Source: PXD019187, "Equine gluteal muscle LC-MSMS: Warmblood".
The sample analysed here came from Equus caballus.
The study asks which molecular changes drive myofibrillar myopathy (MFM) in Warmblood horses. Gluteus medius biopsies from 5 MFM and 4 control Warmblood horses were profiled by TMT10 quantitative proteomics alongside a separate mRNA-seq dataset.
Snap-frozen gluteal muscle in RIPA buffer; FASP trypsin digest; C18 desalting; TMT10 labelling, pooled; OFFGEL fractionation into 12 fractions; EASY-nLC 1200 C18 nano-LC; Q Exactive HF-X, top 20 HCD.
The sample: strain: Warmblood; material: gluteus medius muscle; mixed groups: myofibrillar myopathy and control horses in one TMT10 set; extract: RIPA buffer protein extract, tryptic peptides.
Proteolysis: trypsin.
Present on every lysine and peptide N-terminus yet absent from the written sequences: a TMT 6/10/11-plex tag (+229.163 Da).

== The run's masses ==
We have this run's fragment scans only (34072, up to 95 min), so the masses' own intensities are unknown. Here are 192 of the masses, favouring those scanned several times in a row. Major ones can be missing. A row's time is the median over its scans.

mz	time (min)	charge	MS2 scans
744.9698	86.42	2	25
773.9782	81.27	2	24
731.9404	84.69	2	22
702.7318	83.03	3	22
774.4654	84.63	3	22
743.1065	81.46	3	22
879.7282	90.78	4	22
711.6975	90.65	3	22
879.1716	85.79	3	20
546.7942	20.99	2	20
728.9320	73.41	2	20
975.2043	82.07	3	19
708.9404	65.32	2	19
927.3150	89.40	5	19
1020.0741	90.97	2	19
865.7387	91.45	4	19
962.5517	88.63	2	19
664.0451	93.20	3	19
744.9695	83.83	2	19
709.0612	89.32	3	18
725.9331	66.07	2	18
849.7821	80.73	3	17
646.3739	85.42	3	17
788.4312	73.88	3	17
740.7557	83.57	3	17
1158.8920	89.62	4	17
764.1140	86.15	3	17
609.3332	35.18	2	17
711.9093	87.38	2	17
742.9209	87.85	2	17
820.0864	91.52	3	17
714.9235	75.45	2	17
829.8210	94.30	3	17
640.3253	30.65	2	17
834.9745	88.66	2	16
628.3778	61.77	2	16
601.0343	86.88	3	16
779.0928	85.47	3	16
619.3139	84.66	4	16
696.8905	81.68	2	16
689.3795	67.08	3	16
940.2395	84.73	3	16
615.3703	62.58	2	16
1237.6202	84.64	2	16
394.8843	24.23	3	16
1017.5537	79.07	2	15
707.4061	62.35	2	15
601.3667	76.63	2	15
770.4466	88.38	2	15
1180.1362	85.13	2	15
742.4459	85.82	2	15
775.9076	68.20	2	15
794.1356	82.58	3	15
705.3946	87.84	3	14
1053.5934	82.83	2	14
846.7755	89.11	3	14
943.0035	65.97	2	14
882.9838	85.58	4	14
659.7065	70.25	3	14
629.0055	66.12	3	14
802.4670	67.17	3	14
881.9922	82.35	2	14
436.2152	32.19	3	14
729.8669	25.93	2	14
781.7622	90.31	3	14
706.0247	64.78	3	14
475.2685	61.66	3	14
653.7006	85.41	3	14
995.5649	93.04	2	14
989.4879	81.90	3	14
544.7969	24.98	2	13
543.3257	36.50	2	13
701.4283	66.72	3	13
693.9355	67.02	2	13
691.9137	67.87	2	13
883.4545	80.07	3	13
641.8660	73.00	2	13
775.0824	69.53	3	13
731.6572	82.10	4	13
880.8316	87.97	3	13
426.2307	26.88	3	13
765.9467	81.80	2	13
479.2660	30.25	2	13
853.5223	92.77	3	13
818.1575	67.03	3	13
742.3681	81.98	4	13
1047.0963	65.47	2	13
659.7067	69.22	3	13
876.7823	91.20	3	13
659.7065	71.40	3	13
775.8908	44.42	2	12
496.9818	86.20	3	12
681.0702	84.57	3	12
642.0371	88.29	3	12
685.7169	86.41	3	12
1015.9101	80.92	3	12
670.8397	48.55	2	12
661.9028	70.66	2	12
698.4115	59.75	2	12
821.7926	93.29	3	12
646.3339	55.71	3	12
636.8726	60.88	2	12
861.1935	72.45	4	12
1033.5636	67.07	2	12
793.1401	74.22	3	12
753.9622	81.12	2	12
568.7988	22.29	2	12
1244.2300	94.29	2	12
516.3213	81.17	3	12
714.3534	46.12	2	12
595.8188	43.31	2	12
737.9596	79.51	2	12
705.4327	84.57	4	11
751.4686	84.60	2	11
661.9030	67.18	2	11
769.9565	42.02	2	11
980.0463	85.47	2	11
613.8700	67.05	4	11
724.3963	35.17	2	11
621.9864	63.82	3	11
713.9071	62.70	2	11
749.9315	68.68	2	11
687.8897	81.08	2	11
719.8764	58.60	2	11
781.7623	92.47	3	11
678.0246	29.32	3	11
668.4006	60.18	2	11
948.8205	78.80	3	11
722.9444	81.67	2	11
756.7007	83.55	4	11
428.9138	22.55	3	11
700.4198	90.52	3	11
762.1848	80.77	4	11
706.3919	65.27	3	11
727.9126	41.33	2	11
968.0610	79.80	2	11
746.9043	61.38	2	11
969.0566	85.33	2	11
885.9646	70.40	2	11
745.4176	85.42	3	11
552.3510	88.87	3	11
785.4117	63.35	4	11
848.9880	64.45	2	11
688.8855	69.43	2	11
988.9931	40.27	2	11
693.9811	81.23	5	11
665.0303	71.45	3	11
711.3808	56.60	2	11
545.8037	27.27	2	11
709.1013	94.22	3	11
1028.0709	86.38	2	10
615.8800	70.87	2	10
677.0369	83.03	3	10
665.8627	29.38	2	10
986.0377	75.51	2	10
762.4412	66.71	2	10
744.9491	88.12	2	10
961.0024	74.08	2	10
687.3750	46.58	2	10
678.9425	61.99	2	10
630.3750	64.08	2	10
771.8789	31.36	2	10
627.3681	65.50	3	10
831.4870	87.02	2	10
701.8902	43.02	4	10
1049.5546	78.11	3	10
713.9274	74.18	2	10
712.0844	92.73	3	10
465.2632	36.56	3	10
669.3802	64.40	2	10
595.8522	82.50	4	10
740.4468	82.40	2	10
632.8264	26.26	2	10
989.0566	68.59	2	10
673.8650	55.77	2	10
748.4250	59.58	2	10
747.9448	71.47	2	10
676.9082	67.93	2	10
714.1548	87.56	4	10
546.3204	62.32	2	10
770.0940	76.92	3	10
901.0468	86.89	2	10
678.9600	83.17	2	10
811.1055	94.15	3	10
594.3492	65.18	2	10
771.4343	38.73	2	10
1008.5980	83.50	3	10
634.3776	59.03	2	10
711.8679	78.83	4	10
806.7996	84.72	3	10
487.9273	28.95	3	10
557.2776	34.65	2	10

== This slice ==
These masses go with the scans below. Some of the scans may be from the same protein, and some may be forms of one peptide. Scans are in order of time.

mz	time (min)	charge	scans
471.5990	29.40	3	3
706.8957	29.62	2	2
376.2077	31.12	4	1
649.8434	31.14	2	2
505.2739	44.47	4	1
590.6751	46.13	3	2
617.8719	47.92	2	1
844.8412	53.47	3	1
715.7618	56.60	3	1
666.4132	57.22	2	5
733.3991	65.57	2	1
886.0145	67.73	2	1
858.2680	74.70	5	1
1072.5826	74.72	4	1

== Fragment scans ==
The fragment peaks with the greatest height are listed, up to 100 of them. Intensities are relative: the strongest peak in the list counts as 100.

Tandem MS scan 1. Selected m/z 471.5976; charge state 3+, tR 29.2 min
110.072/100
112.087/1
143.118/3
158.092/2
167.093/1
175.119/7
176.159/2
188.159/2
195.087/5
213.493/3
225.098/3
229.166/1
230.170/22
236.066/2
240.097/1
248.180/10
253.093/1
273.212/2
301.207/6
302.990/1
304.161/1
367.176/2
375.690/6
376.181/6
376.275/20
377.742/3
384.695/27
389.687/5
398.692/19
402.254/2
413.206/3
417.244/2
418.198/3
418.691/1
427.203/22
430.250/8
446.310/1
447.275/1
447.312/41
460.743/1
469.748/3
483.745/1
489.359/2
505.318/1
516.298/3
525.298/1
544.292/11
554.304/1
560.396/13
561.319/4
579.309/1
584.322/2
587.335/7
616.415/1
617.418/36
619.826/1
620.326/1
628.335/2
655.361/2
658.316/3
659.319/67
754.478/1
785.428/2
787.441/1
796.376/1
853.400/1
Peaks accounted for: 376.275 [y1], 447.312 [y2], 560.396 [y3], 617.418 [y4], 754.478 [y5], 377.742 [y5²⁺], 301.207 [b1], 430.250 [b2], 544.292 [b3], 659.319 [b4], 796.376 [b5], 398.692 [b5²⁺], 853.400 [b6], 427.203 [b6²⁺], 483.745 [b7²⁺], 389.687 [b5-H2O²⁺], 418.198 [b6-H2O²⁺], 418.691 [b6-NH3²⁺], 273.212 [a1], 402.254 [a2], 516.298 [a3], 167.093 [internal HG-CO], 195.087 [internal HG], 225.098 [internal DH-CO], 253.093 [internal DH], 110.072 [immonium H], 230.170 [cleaved tag]
Suggested sequence: AENDHGIAK
Confidence: 0.99
Source protein: Titin (TTN, A0A9L0SSX3)

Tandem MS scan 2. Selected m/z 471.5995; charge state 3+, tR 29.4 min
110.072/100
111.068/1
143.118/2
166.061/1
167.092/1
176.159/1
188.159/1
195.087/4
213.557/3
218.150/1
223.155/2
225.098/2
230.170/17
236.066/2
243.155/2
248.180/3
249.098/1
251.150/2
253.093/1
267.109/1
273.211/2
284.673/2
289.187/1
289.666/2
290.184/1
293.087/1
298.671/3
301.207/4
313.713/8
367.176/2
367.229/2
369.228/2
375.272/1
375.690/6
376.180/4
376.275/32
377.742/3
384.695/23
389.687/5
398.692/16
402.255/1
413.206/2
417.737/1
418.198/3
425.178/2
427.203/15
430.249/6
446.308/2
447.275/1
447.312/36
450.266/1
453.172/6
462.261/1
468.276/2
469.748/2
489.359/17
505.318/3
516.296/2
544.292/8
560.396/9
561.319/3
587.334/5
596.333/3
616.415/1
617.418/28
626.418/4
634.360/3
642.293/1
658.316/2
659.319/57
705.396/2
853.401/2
Same precursor as scan 1 and at about the same time. Shared peaks include scan 1's b5²⁺, b6, b6²⁺, y1, y2, y3, y4 and y5²⁺.
Peaks accounted for: 376.275 [y1], 447.312 [y2], 560.396 [y3], 617.418 [y4], 377.742 [y5²⁺], 301.207 [b1], 430.249 [b2], 544.292 [b3], 659.319 [b4], 398.692 [b5²⁺], 853.401 [b6], 427.203 [b6²⁺], 369.228 [y5-NH3²⁺], 642.293 [b4-NH3], 389.687 [b5-H2O²⁺], 418.198 [b6-H2O²⁺], 273.211 [a1], 402.255 [a2], 516.296 [a3], 167.092 [internal HG-CO], 195.087 [internal HG], 225.098 [internal DH-CO], 253.093 [internal DH], 110.072 [immonium H], 230.170 [cleaved tag]
Suggested sequence: AENDHGIAK
Confidence: 0.99
Source protein: Titin (TTN, A0A9L0SSX3)

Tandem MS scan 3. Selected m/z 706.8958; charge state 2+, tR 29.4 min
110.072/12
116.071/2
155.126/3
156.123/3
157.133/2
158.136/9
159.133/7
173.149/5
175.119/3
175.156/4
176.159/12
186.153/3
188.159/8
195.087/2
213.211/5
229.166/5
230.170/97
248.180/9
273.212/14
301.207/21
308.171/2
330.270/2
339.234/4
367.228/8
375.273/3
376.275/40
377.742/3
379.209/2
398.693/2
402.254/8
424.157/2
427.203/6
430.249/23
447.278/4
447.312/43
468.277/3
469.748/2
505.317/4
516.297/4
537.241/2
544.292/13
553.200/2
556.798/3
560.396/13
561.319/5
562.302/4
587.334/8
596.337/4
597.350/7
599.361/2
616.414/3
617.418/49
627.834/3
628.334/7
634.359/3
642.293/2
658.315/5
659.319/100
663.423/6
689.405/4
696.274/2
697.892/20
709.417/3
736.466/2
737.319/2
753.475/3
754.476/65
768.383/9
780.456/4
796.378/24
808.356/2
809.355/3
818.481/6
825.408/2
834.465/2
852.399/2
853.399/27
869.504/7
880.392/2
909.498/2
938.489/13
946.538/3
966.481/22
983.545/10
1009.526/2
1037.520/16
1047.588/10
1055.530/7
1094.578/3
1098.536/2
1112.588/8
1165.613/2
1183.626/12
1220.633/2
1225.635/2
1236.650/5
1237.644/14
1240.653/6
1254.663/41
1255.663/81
Same neutral mass as scan 2, in a different charge state and at about the same time. Recurring here: scan 2's b5²⁺, b6, b6²⁺, y1, y2, y3, y4 and y5²⁺.
Peaks accounted for: 376.275 [y1], 447.312 [y2], 560.396 [y3], 617.418 [y4], 754.476 [y5], 377.742 [y5²⁺], 869.504 [y6], 983.545 [y7], 1112.588 [y8], 556.798 [y8²⁺], 301.207 [b1], 430.249 [b2], 544.292 [b3], 659.319 [b4], 796.378 [b5], 398.693 [b5²⁺], 853.399 [b6], 427.203 [b6²⁺], 966.481 [b7], 1037.520 [b8], 1094.578 [y8-H2O], 642.293 [b4-NH3], 273.212 [a1], 402.254 [a2], 516.297 [a3], 768.383 [a5], 825.408 [a6], 938.489 [a7], 1009.526 [a8], 697.892 [precursor-H2O²⁺], 195.087 [internal HG], 308.171 [internal HGI], 379.209 [internal HGIA], 424.157 [internal NDHG], 110.072 [immonium H], 230.170 [cleaved tag]
Suggested sequence: AENDHGIAK
Confidence: 0.99
Source protein: Titin (TTN, A0A9L0SSX3)

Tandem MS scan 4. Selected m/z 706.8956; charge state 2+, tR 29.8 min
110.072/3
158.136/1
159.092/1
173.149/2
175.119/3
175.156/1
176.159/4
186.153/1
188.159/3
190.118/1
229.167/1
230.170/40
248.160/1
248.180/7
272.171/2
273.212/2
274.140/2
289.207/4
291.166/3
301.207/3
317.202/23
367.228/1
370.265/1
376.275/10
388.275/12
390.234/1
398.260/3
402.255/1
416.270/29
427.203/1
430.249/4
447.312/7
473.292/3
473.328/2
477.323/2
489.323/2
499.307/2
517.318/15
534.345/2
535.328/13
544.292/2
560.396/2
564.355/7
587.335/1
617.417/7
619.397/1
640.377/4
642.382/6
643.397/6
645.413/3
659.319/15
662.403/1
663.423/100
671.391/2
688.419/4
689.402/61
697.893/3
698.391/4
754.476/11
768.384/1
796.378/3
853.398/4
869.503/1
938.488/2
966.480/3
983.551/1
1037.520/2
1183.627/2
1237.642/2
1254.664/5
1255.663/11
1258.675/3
Same neutral mass as scan 2, at another charge and at about the same time. Recurring here: that scan's b3, b4, b6, b6²⁺, y1, y2, y3 and y4.
Peaks accounted for: 376.275 [y1], 447.312 [y2], 560.396 [y3], 617.417 [y4], 754.476 [y5], 869.503 [y6], 983.551 [y7], 301.207 [b1], 430.249 [b2], 544.292 [b3], 659.319 [b4], 796.378 [b5], 853.398 [b6], 427.203 [b6²⁺], 966.480 [b7], 1037.520 [b8], 273.212 [a1], 402.255 [a2], 768.384 [a5], 938.488 [a7], 697.893 [precursor-H2O²⁺], 698.391 [precursor-NH3²⁺], 110.072 [immonium H], 230.170 [cleaved tag]
Suggested sequence: AENDHGIAK
Confidence: 0.99
Source protein: Titin (TTN, A0A9L0SSX3)

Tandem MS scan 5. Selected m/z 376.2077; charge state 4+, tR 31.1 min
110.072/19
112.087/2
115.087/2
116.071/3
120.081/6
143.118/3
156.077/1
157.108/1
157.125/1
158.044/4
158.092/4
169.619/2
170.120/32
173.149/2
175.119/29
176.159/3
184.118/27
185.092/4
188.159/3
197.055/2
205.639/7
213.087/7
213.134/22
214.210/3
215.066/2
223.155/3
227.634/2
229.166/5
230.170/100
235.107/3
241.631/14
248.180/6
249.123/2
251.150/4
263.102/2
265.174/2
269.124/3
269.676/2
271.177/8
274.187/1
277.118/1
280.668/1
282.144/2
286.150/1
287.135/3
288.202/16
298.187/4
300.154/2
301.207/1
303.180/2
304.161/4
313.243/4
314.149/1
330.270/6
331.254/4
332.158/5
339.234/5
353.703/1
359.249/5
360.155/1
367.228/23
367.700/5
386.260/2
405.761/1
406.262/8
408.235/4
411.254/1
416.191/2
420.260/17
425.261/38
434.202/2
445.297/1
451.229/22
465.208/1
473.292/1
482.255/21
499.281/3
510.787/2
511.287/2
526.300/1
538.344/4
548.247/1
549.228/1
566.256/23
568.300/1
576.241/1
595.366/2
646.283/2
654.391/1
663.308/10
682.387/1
Peaks accounted for: 175.119 [y1], 304.161 [y2], 451.229 [y3], 566.256 [y4], 663.308 [y5], 332.158 [y5²⁺], 510.787 [y6²⁺], 568.300 [y7²⁺], 367.228 [b1], 184.118 [b1²⁺], 482.255 [b2], 241.631 [b2²⁺], 420.260 [b3²⁺], 526.300 [b5²⁺], 157.108 [y1-H2O], 158.092 [y1-NH3], 286.150 [y2-H2O], 287.135 [y2-NH3], 434.202 [y3-NH3], 548.247 [y4-H2O], 549.228 [y4-NH3], 646.283 [y5-NH3], 411.254 [b3-H2O²⁺], 339.234 [a1], 360.155 [internal PDF], 110.072 [immonium H], 112.087 [immonium R-NH3], 120.081 [immonium F], 230.170 [cleaved tag], 511.287 [y6²⁺ 13C]
Suggested sequence: HDKPDFER
Confidence: 0.99
Source protein: Titin (TTN, A0A9L0SSX3)

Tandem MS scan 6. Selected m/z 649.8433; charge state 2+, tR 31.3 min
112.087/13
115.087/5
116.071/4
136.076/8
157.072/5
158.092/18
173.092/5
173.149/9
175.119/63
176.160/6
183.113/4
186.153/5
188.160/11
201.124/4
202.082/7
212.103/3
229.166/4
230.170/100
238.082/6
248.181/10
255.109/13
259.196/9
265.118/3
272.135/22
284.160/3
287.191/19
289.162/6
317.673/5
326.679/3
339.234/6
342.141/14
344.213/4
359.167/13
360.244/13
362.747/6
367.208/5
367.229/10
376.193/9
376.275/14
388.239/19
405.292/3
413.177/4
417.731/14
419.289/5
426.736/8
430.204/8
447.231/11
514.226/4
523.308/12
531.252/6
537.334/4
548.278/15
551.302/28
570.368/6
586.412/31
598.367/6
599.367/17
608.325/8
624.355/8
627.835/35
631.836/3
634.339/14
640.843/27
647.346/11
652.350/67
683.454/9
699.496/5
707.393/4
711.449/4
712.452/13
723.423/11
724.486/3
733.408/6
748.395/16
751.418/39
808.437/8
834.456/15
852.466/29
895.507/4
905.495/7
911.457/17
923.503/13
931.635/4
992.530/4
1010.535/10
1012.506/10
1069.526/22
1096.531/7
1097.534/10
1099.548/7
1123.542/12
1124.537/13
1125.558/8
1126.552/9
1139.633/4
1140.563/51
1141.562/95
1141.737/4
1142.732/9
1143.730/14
Peaks accounted for: 175.119 [y1], 289.162 [y2], 376.193 [y3], 447.231 [y4], 548.278 [y5], 647.346 [y6], 748.395 [y7], 911.457 [y8], 1012.506 [y9], 287.191 [b1], 388.239 [b2], 551.302 [b3], 652.350 [b4], 751.418 [b5], 852.466 [b6], 923.503 [b7], 1010.535 [b8], 158.092 [y1-NH3], 272.135 [y2-NH3], 359.167 [y3-NH3], 430.204 [y4-NH3], 531.252 [y5-NH3], 634.339 [b4-H2O], 733.408 [b5-H2O], 834.456 [b6-H2O], 905.495 [b7-H2O], 992.530 [b8-H2O], 259.196 [a1], 360.244 [a2], 523.308 [a3], 624.355 [a4], 723.423 [a5], 895.507 [a7], 640.843 [precursor-H2O²⁺], 173.092 [internal TA], 183.113 [internal TV-H2O], 201.124 [internal TV], 202.082 [internal SN], 265.118 [internal TY], 112.087 [immonium R-NH3], 136.076 [immonium Y], 230.170 [cleaved tag]
Suggested sequence: GTYTVTASNR
Confidence: 0.99
Source protein: Titin (TTN, A0A9L0SSX3)

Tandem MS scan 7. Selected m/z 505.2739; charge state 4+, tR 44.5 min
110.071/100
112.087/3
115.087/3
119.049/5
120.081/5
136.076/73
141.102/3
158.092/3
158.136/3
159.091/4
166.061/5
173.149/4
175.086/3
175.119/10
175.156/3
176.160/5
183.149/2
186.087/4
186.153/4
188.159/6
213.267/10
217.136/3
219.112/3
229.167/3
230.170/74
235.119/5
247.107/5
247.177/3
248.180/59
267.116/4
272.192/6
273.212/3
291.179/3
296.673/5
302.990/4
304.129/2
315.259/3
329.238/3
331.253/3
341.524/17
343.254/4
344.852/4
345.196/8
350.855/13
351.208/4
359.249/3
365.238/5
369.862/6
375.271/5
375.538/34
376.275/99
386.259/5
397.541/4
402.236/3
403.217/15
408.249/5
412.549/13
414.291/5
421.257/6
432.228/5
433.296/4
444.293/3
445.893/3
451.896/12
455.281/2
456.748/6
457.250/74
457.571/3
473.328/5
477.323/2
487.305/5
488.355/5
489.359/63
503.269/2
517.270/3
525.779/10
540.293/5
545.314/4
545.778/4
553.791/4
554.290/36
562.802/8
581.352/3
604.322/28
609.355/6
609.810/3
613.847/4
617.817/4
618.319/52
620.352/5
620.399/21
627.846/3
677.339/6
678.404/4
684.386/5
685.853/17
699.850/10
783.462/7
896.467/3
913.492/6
Peaks accounted for: 376.275 [y1], 489.359 [y2], 620.399 [y3], 783.462 [y4], 345.196 [b1], 432.228 [b2], 545.314 [b3], 351.208 [b4²⁺], 913.492 [b6], 457.250 [b6²⁺], 525.779 [b7²⁺], 350.855 [b7³⁺], 554.290 [b8²⁺], 369.862 [b8³⁺], 618.319 [b9²⁺], 412.549 [b9³⁺], 699.850 [b10²⁺], 359.249 [y1-NH3], 684.386 [b4-NH3], 896.467 [b6-NH3], 517.270 [b7-NH3²⁺], 545.778 [b8-NH3²⁺], 609.810 [b9-NH3²⁺], 158.092 [internal GQ-CO], 186.087 [internal GQ], 110.071 [immonium H], 112.087 [immonium R-NH3], 136.076 [immonium Y], 230.170 [cleaved tag]
Suggested sequence: DSIRPDHGQYMIK
Confidence: 0.99
Source protein: Titin (TTN, A0A9L0SSX3)

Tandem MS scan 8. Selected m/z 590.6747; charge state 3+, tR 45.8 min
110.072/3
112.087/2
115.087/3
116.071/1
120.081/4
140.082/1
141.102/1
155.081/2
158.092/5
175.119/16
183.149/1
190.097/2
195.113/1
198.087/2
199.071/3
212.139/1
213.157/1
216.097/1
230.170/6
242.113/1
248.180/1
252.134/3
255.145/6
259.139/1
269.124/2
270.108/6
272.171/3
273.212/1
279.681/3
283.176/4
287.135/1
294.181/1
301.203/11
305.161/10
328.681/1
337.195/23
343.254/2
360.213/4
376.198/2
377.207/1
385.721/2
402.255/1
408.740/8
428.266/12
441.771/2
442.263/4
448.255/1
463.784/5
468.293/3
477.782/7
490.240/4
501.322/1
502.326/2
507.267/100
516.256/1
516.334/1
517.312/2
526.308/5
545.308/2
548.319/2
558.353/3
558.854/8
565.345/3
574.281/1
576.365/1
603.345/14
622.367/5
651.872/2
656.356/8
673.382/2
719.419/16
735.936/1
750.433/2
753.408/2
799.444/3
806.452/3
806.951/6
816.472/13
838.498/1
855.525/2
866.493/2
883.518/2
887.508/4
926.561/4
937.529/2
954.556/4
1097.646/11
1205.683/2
Peaks accounted for: 175.119 [y1], 272.171 [y2], 468.293 [y4], 565.345 [y5], 283.176 [y5²⁺], 622.367 [y6], 719.419 [y7], 360.213 [y7²⁺], 816.472 [y8], 408.740 [y8²⁺], 887.508 [y9], 1097.646 [y11], 402.255 [b2], 558.353 [b3], 279.681 [b3²⁺], 673.382 [b4], 337.195 [b4²⁺], 385.721 [b5²⁺], 883.518 [b6], 442.263 [b6²⁺], 954.556 [b7], 477.782 [b7²⁺], 526.308 [b8²⁺], 1205.683 [b10], 603.345 [b10²⁺], 651.872 [b11²⁺], 158.092 [y1-NH3], 255.145 [y2-NH3], 548.319 [y5-NH3], 799.444 [y8-NH3], 656.356 [b4-NH3], 328.681 [b4-NH3²⁺], 753.408 [b5-NH3], 377.207 [b5-NH3²⁺], 866.493 [b6-NH3], 937.529 [b7-NH3], 855.525 [a6], 926.561 [a7], 155.081 [internal PG], 195.113 [internal PP], 252.134 [internal PPG], 294.181 [internal PPV], 448.255 [internal PGPPV], 545.308 [internal PPGPPV], 112.087 [immonium R-NH3], 230.170 [cleaved tag]
Suggested sequence: TARDPIAPPGPPVPR
Confidence: 0.99
Source protein: Titin (TTN, A0A9L0SSX3)

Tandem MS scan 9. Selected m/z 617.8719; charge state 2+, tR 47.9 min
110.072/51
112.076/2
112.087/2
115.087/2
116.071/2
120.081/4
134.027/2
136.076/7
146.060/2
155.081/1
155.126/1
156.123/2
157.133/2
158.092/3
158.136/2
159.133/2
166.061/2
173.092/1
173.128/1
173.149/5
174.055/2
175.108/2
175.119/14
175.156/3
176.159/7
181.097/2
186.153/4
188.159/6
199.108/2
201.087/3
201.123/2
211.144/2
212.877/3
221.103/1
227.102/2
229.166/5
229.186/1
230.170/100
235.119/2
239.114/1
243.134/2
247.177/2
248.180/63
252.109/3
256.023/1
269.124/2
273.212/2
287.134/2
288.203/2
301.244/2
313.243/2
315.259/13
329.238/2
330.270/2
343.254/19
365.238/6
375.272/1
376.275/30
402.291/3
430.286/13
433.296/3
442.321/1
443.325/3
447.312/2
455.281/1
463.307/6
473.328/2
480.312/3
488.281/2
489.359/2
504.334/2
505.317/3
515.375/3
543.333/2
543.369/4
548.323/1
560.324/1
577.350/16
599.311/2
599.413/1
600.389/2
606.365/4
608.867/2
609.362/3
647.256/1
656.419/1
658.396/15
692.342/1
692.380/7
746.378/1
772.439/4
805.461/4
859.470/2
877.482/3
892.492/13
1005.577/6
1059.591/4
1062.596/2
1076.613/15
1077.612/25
Peaks accounted for: 376.275 [y1], 463.307 [y2], 577.350 [y3], 692.380 [y4], 805.461 [y5], 892.492 [y6], 343.254 [b1], 430.286 [b2], 543.369 [b3], 658.396 [b4], 772.439 [b5], 859.470 [b6], 560.324 [y3-NH3], 315.259 [a1], 402.291 [a2], 515.375 [a3], 608.867 [precursor-H2O²⁺], 609.362 [precursor-NH3²⁺], 230.170 [cleaved tag]
Suggested sequence: LSIDNSK
Confidence: 0.99
Source protein: Titin (TTN, A0A9L0SSX3)

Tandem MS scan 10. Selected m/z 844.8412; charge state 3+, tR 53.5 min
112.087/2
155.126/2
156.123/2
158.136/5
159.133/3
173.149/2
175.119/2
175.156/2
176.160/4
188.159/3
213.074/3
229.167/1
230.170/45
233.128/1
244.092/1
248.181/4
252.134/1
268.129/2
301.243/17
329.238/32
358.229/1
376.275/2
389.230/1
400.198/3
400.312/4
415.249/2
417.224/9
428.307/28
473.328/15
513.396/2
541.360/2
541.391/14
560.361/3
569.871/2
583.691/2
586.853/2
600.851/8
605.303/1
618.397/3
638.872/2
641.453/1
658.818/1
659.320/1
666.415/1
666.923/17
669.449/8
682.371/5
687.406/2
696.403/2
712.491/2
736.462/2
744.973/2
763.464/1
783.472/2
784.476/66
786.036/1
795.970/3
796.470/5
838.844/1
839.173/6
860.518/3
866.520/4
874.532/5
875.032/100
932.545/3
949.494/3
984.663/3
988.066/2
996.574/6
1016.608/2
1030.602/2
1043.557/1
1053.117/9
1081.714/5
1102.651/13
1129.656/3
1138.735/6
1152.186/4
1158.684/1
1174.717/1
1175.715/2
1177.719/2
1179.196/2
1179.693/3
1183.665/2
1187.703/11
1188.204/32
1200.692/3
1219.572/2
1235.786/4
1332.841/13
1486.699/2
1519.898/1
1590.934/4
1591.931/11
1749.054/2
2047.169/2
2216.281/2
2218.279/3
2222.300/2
Peaks accounted for: 376.275 [y1], 473.328 [y2], 984.663 [y5], 1081.714 [y6], 541.360 [y6²⁺], 1138.735 [y7], 569.871 [y7²⁺], 1235.786 [y8], 618.397 [y8²⁺], 1332.841 [y9], 666.923 [y9²⁺], 744.973 [y10²⁺], 1749.054 [y12], 875.032 [y12²⁺], 932.545 [y13²⁺], 996.574 [y14²⁺], 1053.117 [y15²⁺], 1102.651 [y16²⁺], 329.238 [b1], 428.307 [b2], 541.391 [b3], 669.449 [b4], 784.476 [b5], 1200.692 [b8], 600.851 [b8²⁺], 1030.602 [b15²⁺], 736.462 [y10-NH3²⁺], 866.520 [y12-NH3²⁺], 988.066 [y14-NH3²⁺], 1183.665 [b8-NH3], 301.243 [a1], 400.312 [a2], 513.396 [a3], 641.453 [a4], 838.844 [precursor-H2O³⁺], 839.173 [precursor-NH3³⁺], 244.092 [internal QD], 252.134 [internal PPG], 417.224 [internal PYR], 763.464 [internal PGPPGK], 112.087 [immonium R-NH3], 230.170 [cleaved tag]
Suggested sequence: VVIQDPYRPPGPPGKPK
Confidence: 0.99
Source protein: Titin (TTN, A0A9L0SSX3)

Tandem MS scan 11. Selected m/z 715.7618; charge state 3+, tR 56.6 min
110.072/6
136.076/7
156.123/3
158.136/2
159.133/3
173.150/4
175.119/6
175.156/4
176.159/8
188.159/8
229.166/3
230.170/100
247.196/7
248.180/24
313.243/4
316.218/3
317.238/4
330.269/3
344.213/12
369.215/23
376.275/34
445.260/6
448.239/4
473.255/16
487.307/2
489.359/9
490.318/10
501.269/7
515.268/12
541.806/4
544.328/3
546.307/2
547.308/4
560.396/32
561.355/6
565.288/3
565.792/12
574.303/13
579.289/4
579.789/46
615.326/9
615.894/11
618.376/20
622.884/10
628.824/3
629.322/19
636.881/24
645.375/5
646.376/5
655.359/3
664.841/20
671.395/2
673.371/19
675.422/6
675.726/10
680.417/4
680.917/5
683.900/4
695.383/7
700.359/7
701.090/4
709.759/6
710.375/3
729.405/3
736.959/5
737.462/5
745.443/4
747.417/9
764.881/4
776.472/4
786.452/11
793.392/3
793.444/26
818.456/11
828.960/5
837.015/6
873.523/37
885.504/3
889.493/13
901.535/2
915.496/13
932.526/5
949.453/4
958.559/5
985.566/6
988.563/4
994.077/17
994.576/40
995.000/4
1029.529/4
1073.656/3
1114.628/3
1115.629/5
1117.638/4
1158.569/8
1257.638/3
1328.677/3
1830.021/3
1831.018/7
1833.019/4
Peaks accounted for: 376.275 [y1], 489.359 [y2], 560.396 [y3], 675.422 [y4], 776.472 [y5], 873.523 [y6], 615.894 [y7²⁺], 680.417 [y8²⁺], 736.959 [y9²⁺], 837.015 [y11²⁺], 901.535 [y12²⁺], 344.213 [b1], 473.255 [b2], 574.303 [b3], 673.371 [b4], 786.452 [b5], 915.496 [b6], 636.881 [b7²⁺], 793.444 [b10²⁺], 828.960 [b11²⁺], 885.504 [b12²⁺], 655.359 [b4-H2O], 316.218 [a1], 445.260 [a2], 546.307 [a3], 645.375 [a4], 709.759 [precursor-H2O³⁺], 671.395 [internal KPTD], 230.170 [cleaved tag], 680.917 [y8²⁺ 13C], 737.462 [y9²⁺ 13C]
Suggested sequence: NETVIEKPTDALK
Confidence: 0.99
Source protein: Titin (TTN, A0A9L0SSX3)

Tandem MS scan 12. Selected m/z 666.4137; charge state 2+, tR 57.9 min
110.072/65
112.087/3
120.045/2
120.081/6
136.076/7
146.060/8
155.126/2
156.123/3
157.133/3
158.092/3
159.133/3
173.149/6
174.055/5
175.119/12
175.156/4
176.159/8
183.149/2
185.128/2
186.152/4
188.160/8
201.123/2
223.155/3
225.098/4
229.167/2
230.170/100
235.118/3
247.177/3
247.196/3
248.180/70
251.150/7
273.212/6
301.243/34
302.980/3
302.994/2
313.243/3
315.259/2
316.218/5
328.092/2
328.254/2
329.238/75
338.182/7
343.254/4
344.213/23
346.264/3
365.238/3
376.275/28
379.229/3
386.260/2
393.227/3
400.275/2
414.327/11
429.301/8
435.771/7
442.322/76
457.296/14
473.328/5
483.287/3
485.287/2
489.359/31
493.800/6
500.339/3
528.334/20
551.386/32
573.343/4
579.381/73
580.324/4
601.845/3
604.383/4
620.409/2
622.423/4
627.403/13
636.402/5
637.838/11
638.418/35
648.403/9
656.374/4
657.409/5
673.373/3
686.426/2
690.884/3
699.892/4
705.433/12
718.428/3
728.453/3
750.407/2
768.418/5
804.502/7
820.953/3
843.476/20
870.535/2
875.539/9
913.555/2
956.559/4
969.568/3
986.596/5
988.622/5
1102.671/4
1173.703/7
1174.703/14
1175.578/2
Peaks accounted for: 376.275 [y1], 489.359 [y2], 604.383 [y3], 705.433 [y4], 804.502 [y5], 875.539 [y6], 988.622 [y7], 344.213 [b1], 457.296 [b2], 528.334 [b3], 627.403 [b4], 728.453 [b5], 843.476 [b6], 956.559 [b7], 316.218 [a1], 429.301 [a2], 500.339 [a3], 657.409 [precursor-H2O²⁺], 230.170 [cleaved tag]
Suggested sequence: NLAVTDIK
Confidence: 0.99
Source protein: Titin (TTN, A0A9L0SSX3)
Looks chimeric with: LTEIINTQHENVK (3+, m/z 666.38): 573.343 [b3], 686.426 [b4], 718.428 [y4], 913.555 [b6]

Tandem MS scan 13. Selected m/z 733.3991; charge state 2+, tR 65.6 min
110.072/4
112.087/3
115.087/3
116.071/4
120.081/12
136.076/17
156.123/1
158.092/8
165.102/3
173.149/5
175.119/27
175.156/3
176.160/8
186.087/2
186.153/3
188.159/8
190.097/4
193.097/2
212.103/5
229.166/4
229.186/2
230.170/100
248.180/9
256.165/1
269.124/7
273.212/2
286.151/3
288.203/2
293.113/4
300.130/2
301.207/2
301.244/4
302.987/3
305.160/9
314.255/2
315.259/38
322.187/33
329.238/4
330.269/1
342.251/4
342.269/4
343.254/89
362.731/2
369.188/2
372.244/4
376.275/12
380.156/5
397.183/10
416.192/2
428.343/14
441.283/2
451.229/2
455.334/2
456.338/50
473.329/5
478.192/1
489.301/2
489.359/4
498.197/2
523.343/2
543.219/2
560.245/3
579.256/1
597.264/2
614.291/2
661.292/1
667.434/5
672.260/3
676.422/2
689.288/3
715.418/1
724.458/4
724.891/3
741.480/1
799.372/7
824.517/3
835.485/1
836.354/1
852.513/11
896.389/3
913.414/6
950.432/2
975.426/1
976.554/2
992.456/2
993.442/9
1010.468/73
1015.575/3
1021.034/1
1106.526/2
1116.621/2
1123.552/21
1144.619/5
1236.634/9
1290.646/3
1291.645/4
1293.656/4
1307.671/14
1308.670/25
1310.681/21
Peaks accounted for: 175.119 [y1], 322.187 [y2], 451.229 [y3], 614.291 [y4], 799.372 [y6], 913.414 [y7], 1010.468 [y8], 1123.552 [y9], 343.254 [b1], 456.338 [b2], 667.434 [b4], 724.458 [b5], 852.513 [b6], 1015.575 [b7], 1144.619 [b8], 158.092 [y1-NH3], 305.160 [y2-NH3], 597.264 [y4-NH3], 896.389 [y7-NH3], 992.456 [y8-H2O], 993.442 [y8-NH3], 1106.526 [y9-NH3], 835.485 [b6-NH3], 315.259 [a1], 428.343 [a2], 824.517 [a6], 1116.621 [a8], 724.891 [precursor-NH3²⁺], 186.087 [internal GQ], 212.103 [internal PN], 269.124 [internal PNG], 293.113 [internal YE], 300.130 [internal NGQ], 397.183 [internal PNGQ], 478.192 [internal GQYE], 560.245 [internal PNGQY], 689.288 [internal PNGQYE], 112.087 [immonium R-NH3], 120.081 [immonium F], 136.076 [immonium Y], 230.170 [cleaved tag]
Suggested sequence: LIPNGQYEFR
Confidence: 0.99
Source protein: Titin (TTN, A0A9L0SSX3)

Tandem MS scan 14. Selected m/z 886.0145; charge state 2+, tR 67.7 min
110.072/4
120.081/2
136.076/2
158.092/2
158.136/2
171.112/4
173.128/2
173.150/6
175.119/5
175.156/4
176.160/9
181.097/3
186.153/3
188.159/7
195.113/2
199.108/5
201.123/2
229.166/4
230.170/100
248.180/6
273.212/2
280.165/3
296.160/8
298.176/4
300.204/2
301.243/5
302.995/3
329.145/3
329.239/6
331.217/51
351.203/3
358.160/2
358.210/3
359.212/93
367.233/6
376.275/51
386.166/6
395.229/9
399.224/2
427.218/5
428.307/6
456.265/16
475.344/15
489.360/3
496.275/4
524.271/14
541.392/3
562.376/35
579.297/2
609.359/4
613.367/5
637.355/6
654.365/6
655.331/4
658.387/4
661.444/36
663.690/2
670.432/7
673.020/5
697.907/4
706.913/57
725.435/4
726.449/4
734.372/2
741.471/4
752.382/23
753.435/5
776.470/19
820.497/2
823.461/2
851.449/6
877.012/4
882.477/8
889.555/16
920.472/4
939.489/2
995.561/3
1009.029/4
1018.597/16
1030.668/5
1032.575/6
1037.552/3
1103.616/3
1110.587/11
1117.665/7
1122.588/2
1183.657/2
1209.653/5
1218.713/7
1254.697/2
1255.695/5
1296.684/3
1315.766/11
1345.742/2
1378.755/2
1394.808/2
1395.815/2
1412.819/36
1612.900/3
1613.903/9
Peaks accounted for: 376.275 [y1], 475.344 [y2], 562.376 [y3], 661.444 [y4], 776.470 [y5], 889.555 [y6], 1018.597 [y7], 1117.665 [y8], 1218.713 [y9], 1315.766 [y10], 658.387 [y10²⁺], 1412.819 [y11], 706.913 [y11²⁺], 359.212 [b1], 456.265 [b2], 654.365 [b4], 753.435 [b5], 882.477 [b6], 995.561 [b7], 1110.587 [b8], 1209.653 [b9], 1296.684 [b10], 1394.808 [y11-H2O], 697.907 [y11-H2O²⁺], 331.217 [a1], 725.435 [a5], 877.012 [precursor-H2O²⁺], 171.112 [internal PT-CO], 173.128 [internal TV-CO], 181.097 [internal PT-H2O], 195.113 [internal PP], 199.108 [internal PT], 201.123 [internal TV], 280.165 [internal PTV-H2O], 296.160 [internal PPT], 298.176 [internal PTV], 358.160 [internal ELD], 395.229 [internal PPTV], 427.218 [internal PTVE], 524.271 [internal PPTVE], 637.355 [internal PPTVEL], 655.331 [internal PTVELD], 230.170 [cleaved tag], 1395.815 [y11-H2O 13C]
Suggested sequence: EPPTVELDVSVK
Confidence: 0.99
Source protein: Titin (TTN, A0A9L0SSX3)

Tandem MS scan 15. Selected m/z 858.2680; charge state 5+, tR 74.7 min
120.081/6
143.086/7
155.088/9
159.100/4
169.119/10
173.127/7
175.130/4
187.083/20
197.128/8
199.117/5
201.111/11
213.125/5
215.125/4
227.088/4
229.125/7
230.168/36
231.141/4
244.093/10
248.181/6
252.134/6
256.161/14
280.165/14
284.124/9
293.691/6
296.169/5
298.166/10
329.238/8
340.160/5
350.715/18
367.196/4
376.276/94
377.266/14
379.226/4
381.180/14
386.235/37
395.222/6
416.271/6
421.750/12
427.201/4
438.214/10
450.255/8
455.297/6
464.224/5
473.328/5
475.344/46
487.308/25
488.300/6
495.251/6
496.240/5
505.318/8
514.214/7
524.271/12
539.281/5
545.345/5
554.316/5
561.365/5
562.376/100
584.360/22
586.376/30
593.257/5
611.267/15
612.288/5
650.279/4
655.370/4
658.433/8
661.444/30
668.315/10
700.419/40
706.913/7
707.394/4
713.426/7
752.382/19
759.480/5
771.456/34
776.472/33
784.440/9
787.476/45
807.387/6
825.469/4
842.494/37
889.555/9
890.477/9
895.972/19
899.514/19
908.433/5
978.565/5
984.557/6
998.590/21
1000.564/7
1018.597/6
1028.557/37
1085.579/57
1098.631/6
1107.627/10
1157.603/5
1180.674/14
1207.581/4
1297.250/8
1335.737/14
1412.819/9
Compared with scan 14, the neutral mass is about 2516.29 Da heavier. The peaks in common include scan 14's y2, y3, y4, y5, y6, y7, y11 and y11²⁺.
Peaks accounted for: 376.276 [y1], 475.344 [y2], 562.376 [y3], 661.444 [y4], 776.472 [y5], 889.555 [y6], 1018.597 [y7], 1412.819 [y11], 706.913 [y11²⁺], 998.590 [y14²⁺], 1098.631 [y16²⁺], 329.238 [b1], 416.271 [b2], 487.308 [b3], 586.376 [b4], 700.419 [b5], 771.456 [b6], 842.494 [b7], 899.514 [b8], 1028.557 [b9], 1085.579 [b10], 545.345 [y3-NH3], 825.469 [b7-NH3], 1000.564 [a9], 197.128 [internal PV], 244.093 [internal GEG], 252.134 [internal GPP], 284.124 [internal EGP], 381.180 [internal EGPP], 514.214 [internal PGETE], 524.271 [internal PPTVE], 584.360 [internal EPK], 611.267 [internal PPGETE]
Suggested sequence: VSAVNAAGEGPPGETEPVTVAEPKEPPTVELDVSVK
Confidence: 0.99
Source protein: Titin (TTN, A0A9L0SSX3)

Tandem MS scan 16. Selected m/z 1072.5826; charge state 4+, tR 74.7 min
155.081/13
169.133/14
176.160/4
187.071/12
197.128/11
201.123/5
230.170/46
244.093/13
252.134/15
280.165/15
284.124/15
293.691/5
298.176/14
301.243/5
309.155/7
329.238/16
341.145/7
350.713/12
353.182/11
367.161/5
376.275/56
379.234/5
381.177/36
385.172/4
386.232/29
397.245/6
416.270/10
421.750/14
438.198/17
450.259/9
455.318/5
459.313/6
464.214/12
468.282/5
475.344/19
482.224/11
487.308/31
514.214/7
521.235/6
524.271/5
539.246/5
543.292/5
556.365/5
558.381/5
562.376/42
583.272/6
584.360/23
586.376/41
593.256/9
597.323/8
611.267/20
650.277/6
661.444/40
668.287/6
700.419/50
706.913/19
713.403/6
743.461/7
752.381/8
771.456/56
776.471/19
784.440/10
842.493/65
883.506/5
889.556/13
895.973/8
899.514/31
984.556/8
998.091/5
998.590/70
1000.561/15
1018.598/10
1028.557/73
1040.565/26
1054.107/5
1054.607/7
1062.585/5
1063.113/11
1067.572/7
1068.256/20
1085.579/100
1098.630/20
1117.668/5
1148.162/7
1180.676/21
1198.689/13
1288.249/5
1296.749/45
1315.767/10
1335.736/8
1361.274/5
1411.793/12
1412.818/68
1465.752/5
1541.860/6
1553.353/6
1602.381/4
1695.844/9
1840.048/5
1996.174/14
The same neutral mass as scan 15, at another charge and at about the same time. Shared peaks include scan 15's y4, y5, y6, y7, y11, y11²⁺, y14²⁺ and y16²⁺.
Peaks accounted for: 376.275 [y1], 475.344 [y2], 562.376 [y3], 661.444 [y4], 776.471 [y5], 889.556 [y6], 1018.598 [y7], 1117.668 [y8], 1315.767 [y10], 1412.818 [y11], 706.913 [y11²⁺], 1541.860 [y12], 1996.174 [y14], 998.590 [y14²⁺], 1063.113 [y15²⁺], 1098.630 [y16²⁺], 1148.162 [y17²⁺], 1198.689 [y18²⁺], 1296.749 [y20²⁺], 1361.274 [y21²⁺], 1411.793 [y22²⁺], 1553.353 [y25²⁺], 1068.256 [y26³⁺], 329.238 [b1], 416.270 [b2], 487.308 [b3], 586.376 [b4], 700.419 [b5], 771.456 [b6], 842.493 [b7], 899.514 [b8], 1028.557 [b9], 1085.579 [b10], 1465.752 [b14], 1695.844 [b16], 1054.107 [y15-H2O²⁺], 1054.607 [y15-NH3²⁺], 1067.572 [b10-H2O], 301.243 [a1], 459.313 [a3], 558.381 [a4], 743.461 [a6], 1000.561 [a9], 155.081 [internal GP], 169.133 [internal PV-CO], 187.071 [internal GE], 197.128 [internal PV], 201.123 [internal VT], 244.093 [internal GEG], 252.134 [internal GPP], 280.165 [internal PVT-H2O], 284.124 [internal EGP], 298.176 [internal PVT], 309.155 [internal GPPG], 341.145 [internal GEGP], 381.177 [internal EGPP], 385.172 [internal PGET], 397.245 [internal PVTV], 455.318 [internal PK], 468.282 [internal PVTVA], 482.224 [internal PPGET], 514.214 [internal PGETE], 524.271 [internal PPTVE], 584.360 [internal EPK], 597.323 [internal PVTVAE], 611.267 [internal PPGETE], 713.403 [internal EPKE], 230.170 [cleaved tag]
Suggested sequence: VSAVNAAGEGPPGETEPVTVAEPKEPPTVELDVSVK
Confidence: 0.99
Source protein: Titin (TTN, A0A9L0SSX3)

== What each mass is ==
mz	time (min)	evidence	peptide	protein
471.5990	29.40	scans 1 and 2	AENDHGIAK	TTN
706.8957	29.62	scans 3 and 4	AENDHGIAK	TTN
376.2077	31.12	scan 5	HDKPDFER	TTN
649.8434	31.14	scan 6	GTYTVTASNR	TTN
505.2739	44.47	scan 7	DSIRPDHGQYMIK	TTN
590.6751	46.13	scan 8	TARDPIAPPGPPVPR	TTN
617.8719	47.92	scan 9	LSIDNSK	TTN
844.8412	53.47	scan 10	VVIQDPYRPPGPPGKPK	TTN
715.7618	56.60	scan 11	NETVIEKPTDALK	TTN
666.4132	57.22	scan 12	NLAVTDIK	TTN
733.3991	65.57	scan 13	LIPNGQYEFR	TTN
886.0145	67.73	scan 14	EPPTVELDVSVK	TTN
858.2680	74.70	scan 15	VSAVNAAGEGPPGETEPVTVAEPKEPPTVELDVSVK	TTN
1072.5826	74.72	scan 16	VSAVNAAGEGPPGETEPVTVAEPKEPPTVELDVSVK	TTN

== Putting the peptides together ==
- Scans 1, 2, 3, 4, 5, 6, 7, 8, 9, 10, 11, 12, 13, 14, 15 and 16: 12 peptides of Titin (TTN, A0A9L0SSX3). These scans cover residues 14686-14692, 14702-14723, 14927-14941, 15008-15043, 15268-15275, 15367-15379, 15405-15414, 15435-15442, 15495-15504 and 15522-15538 of its 33401 residues.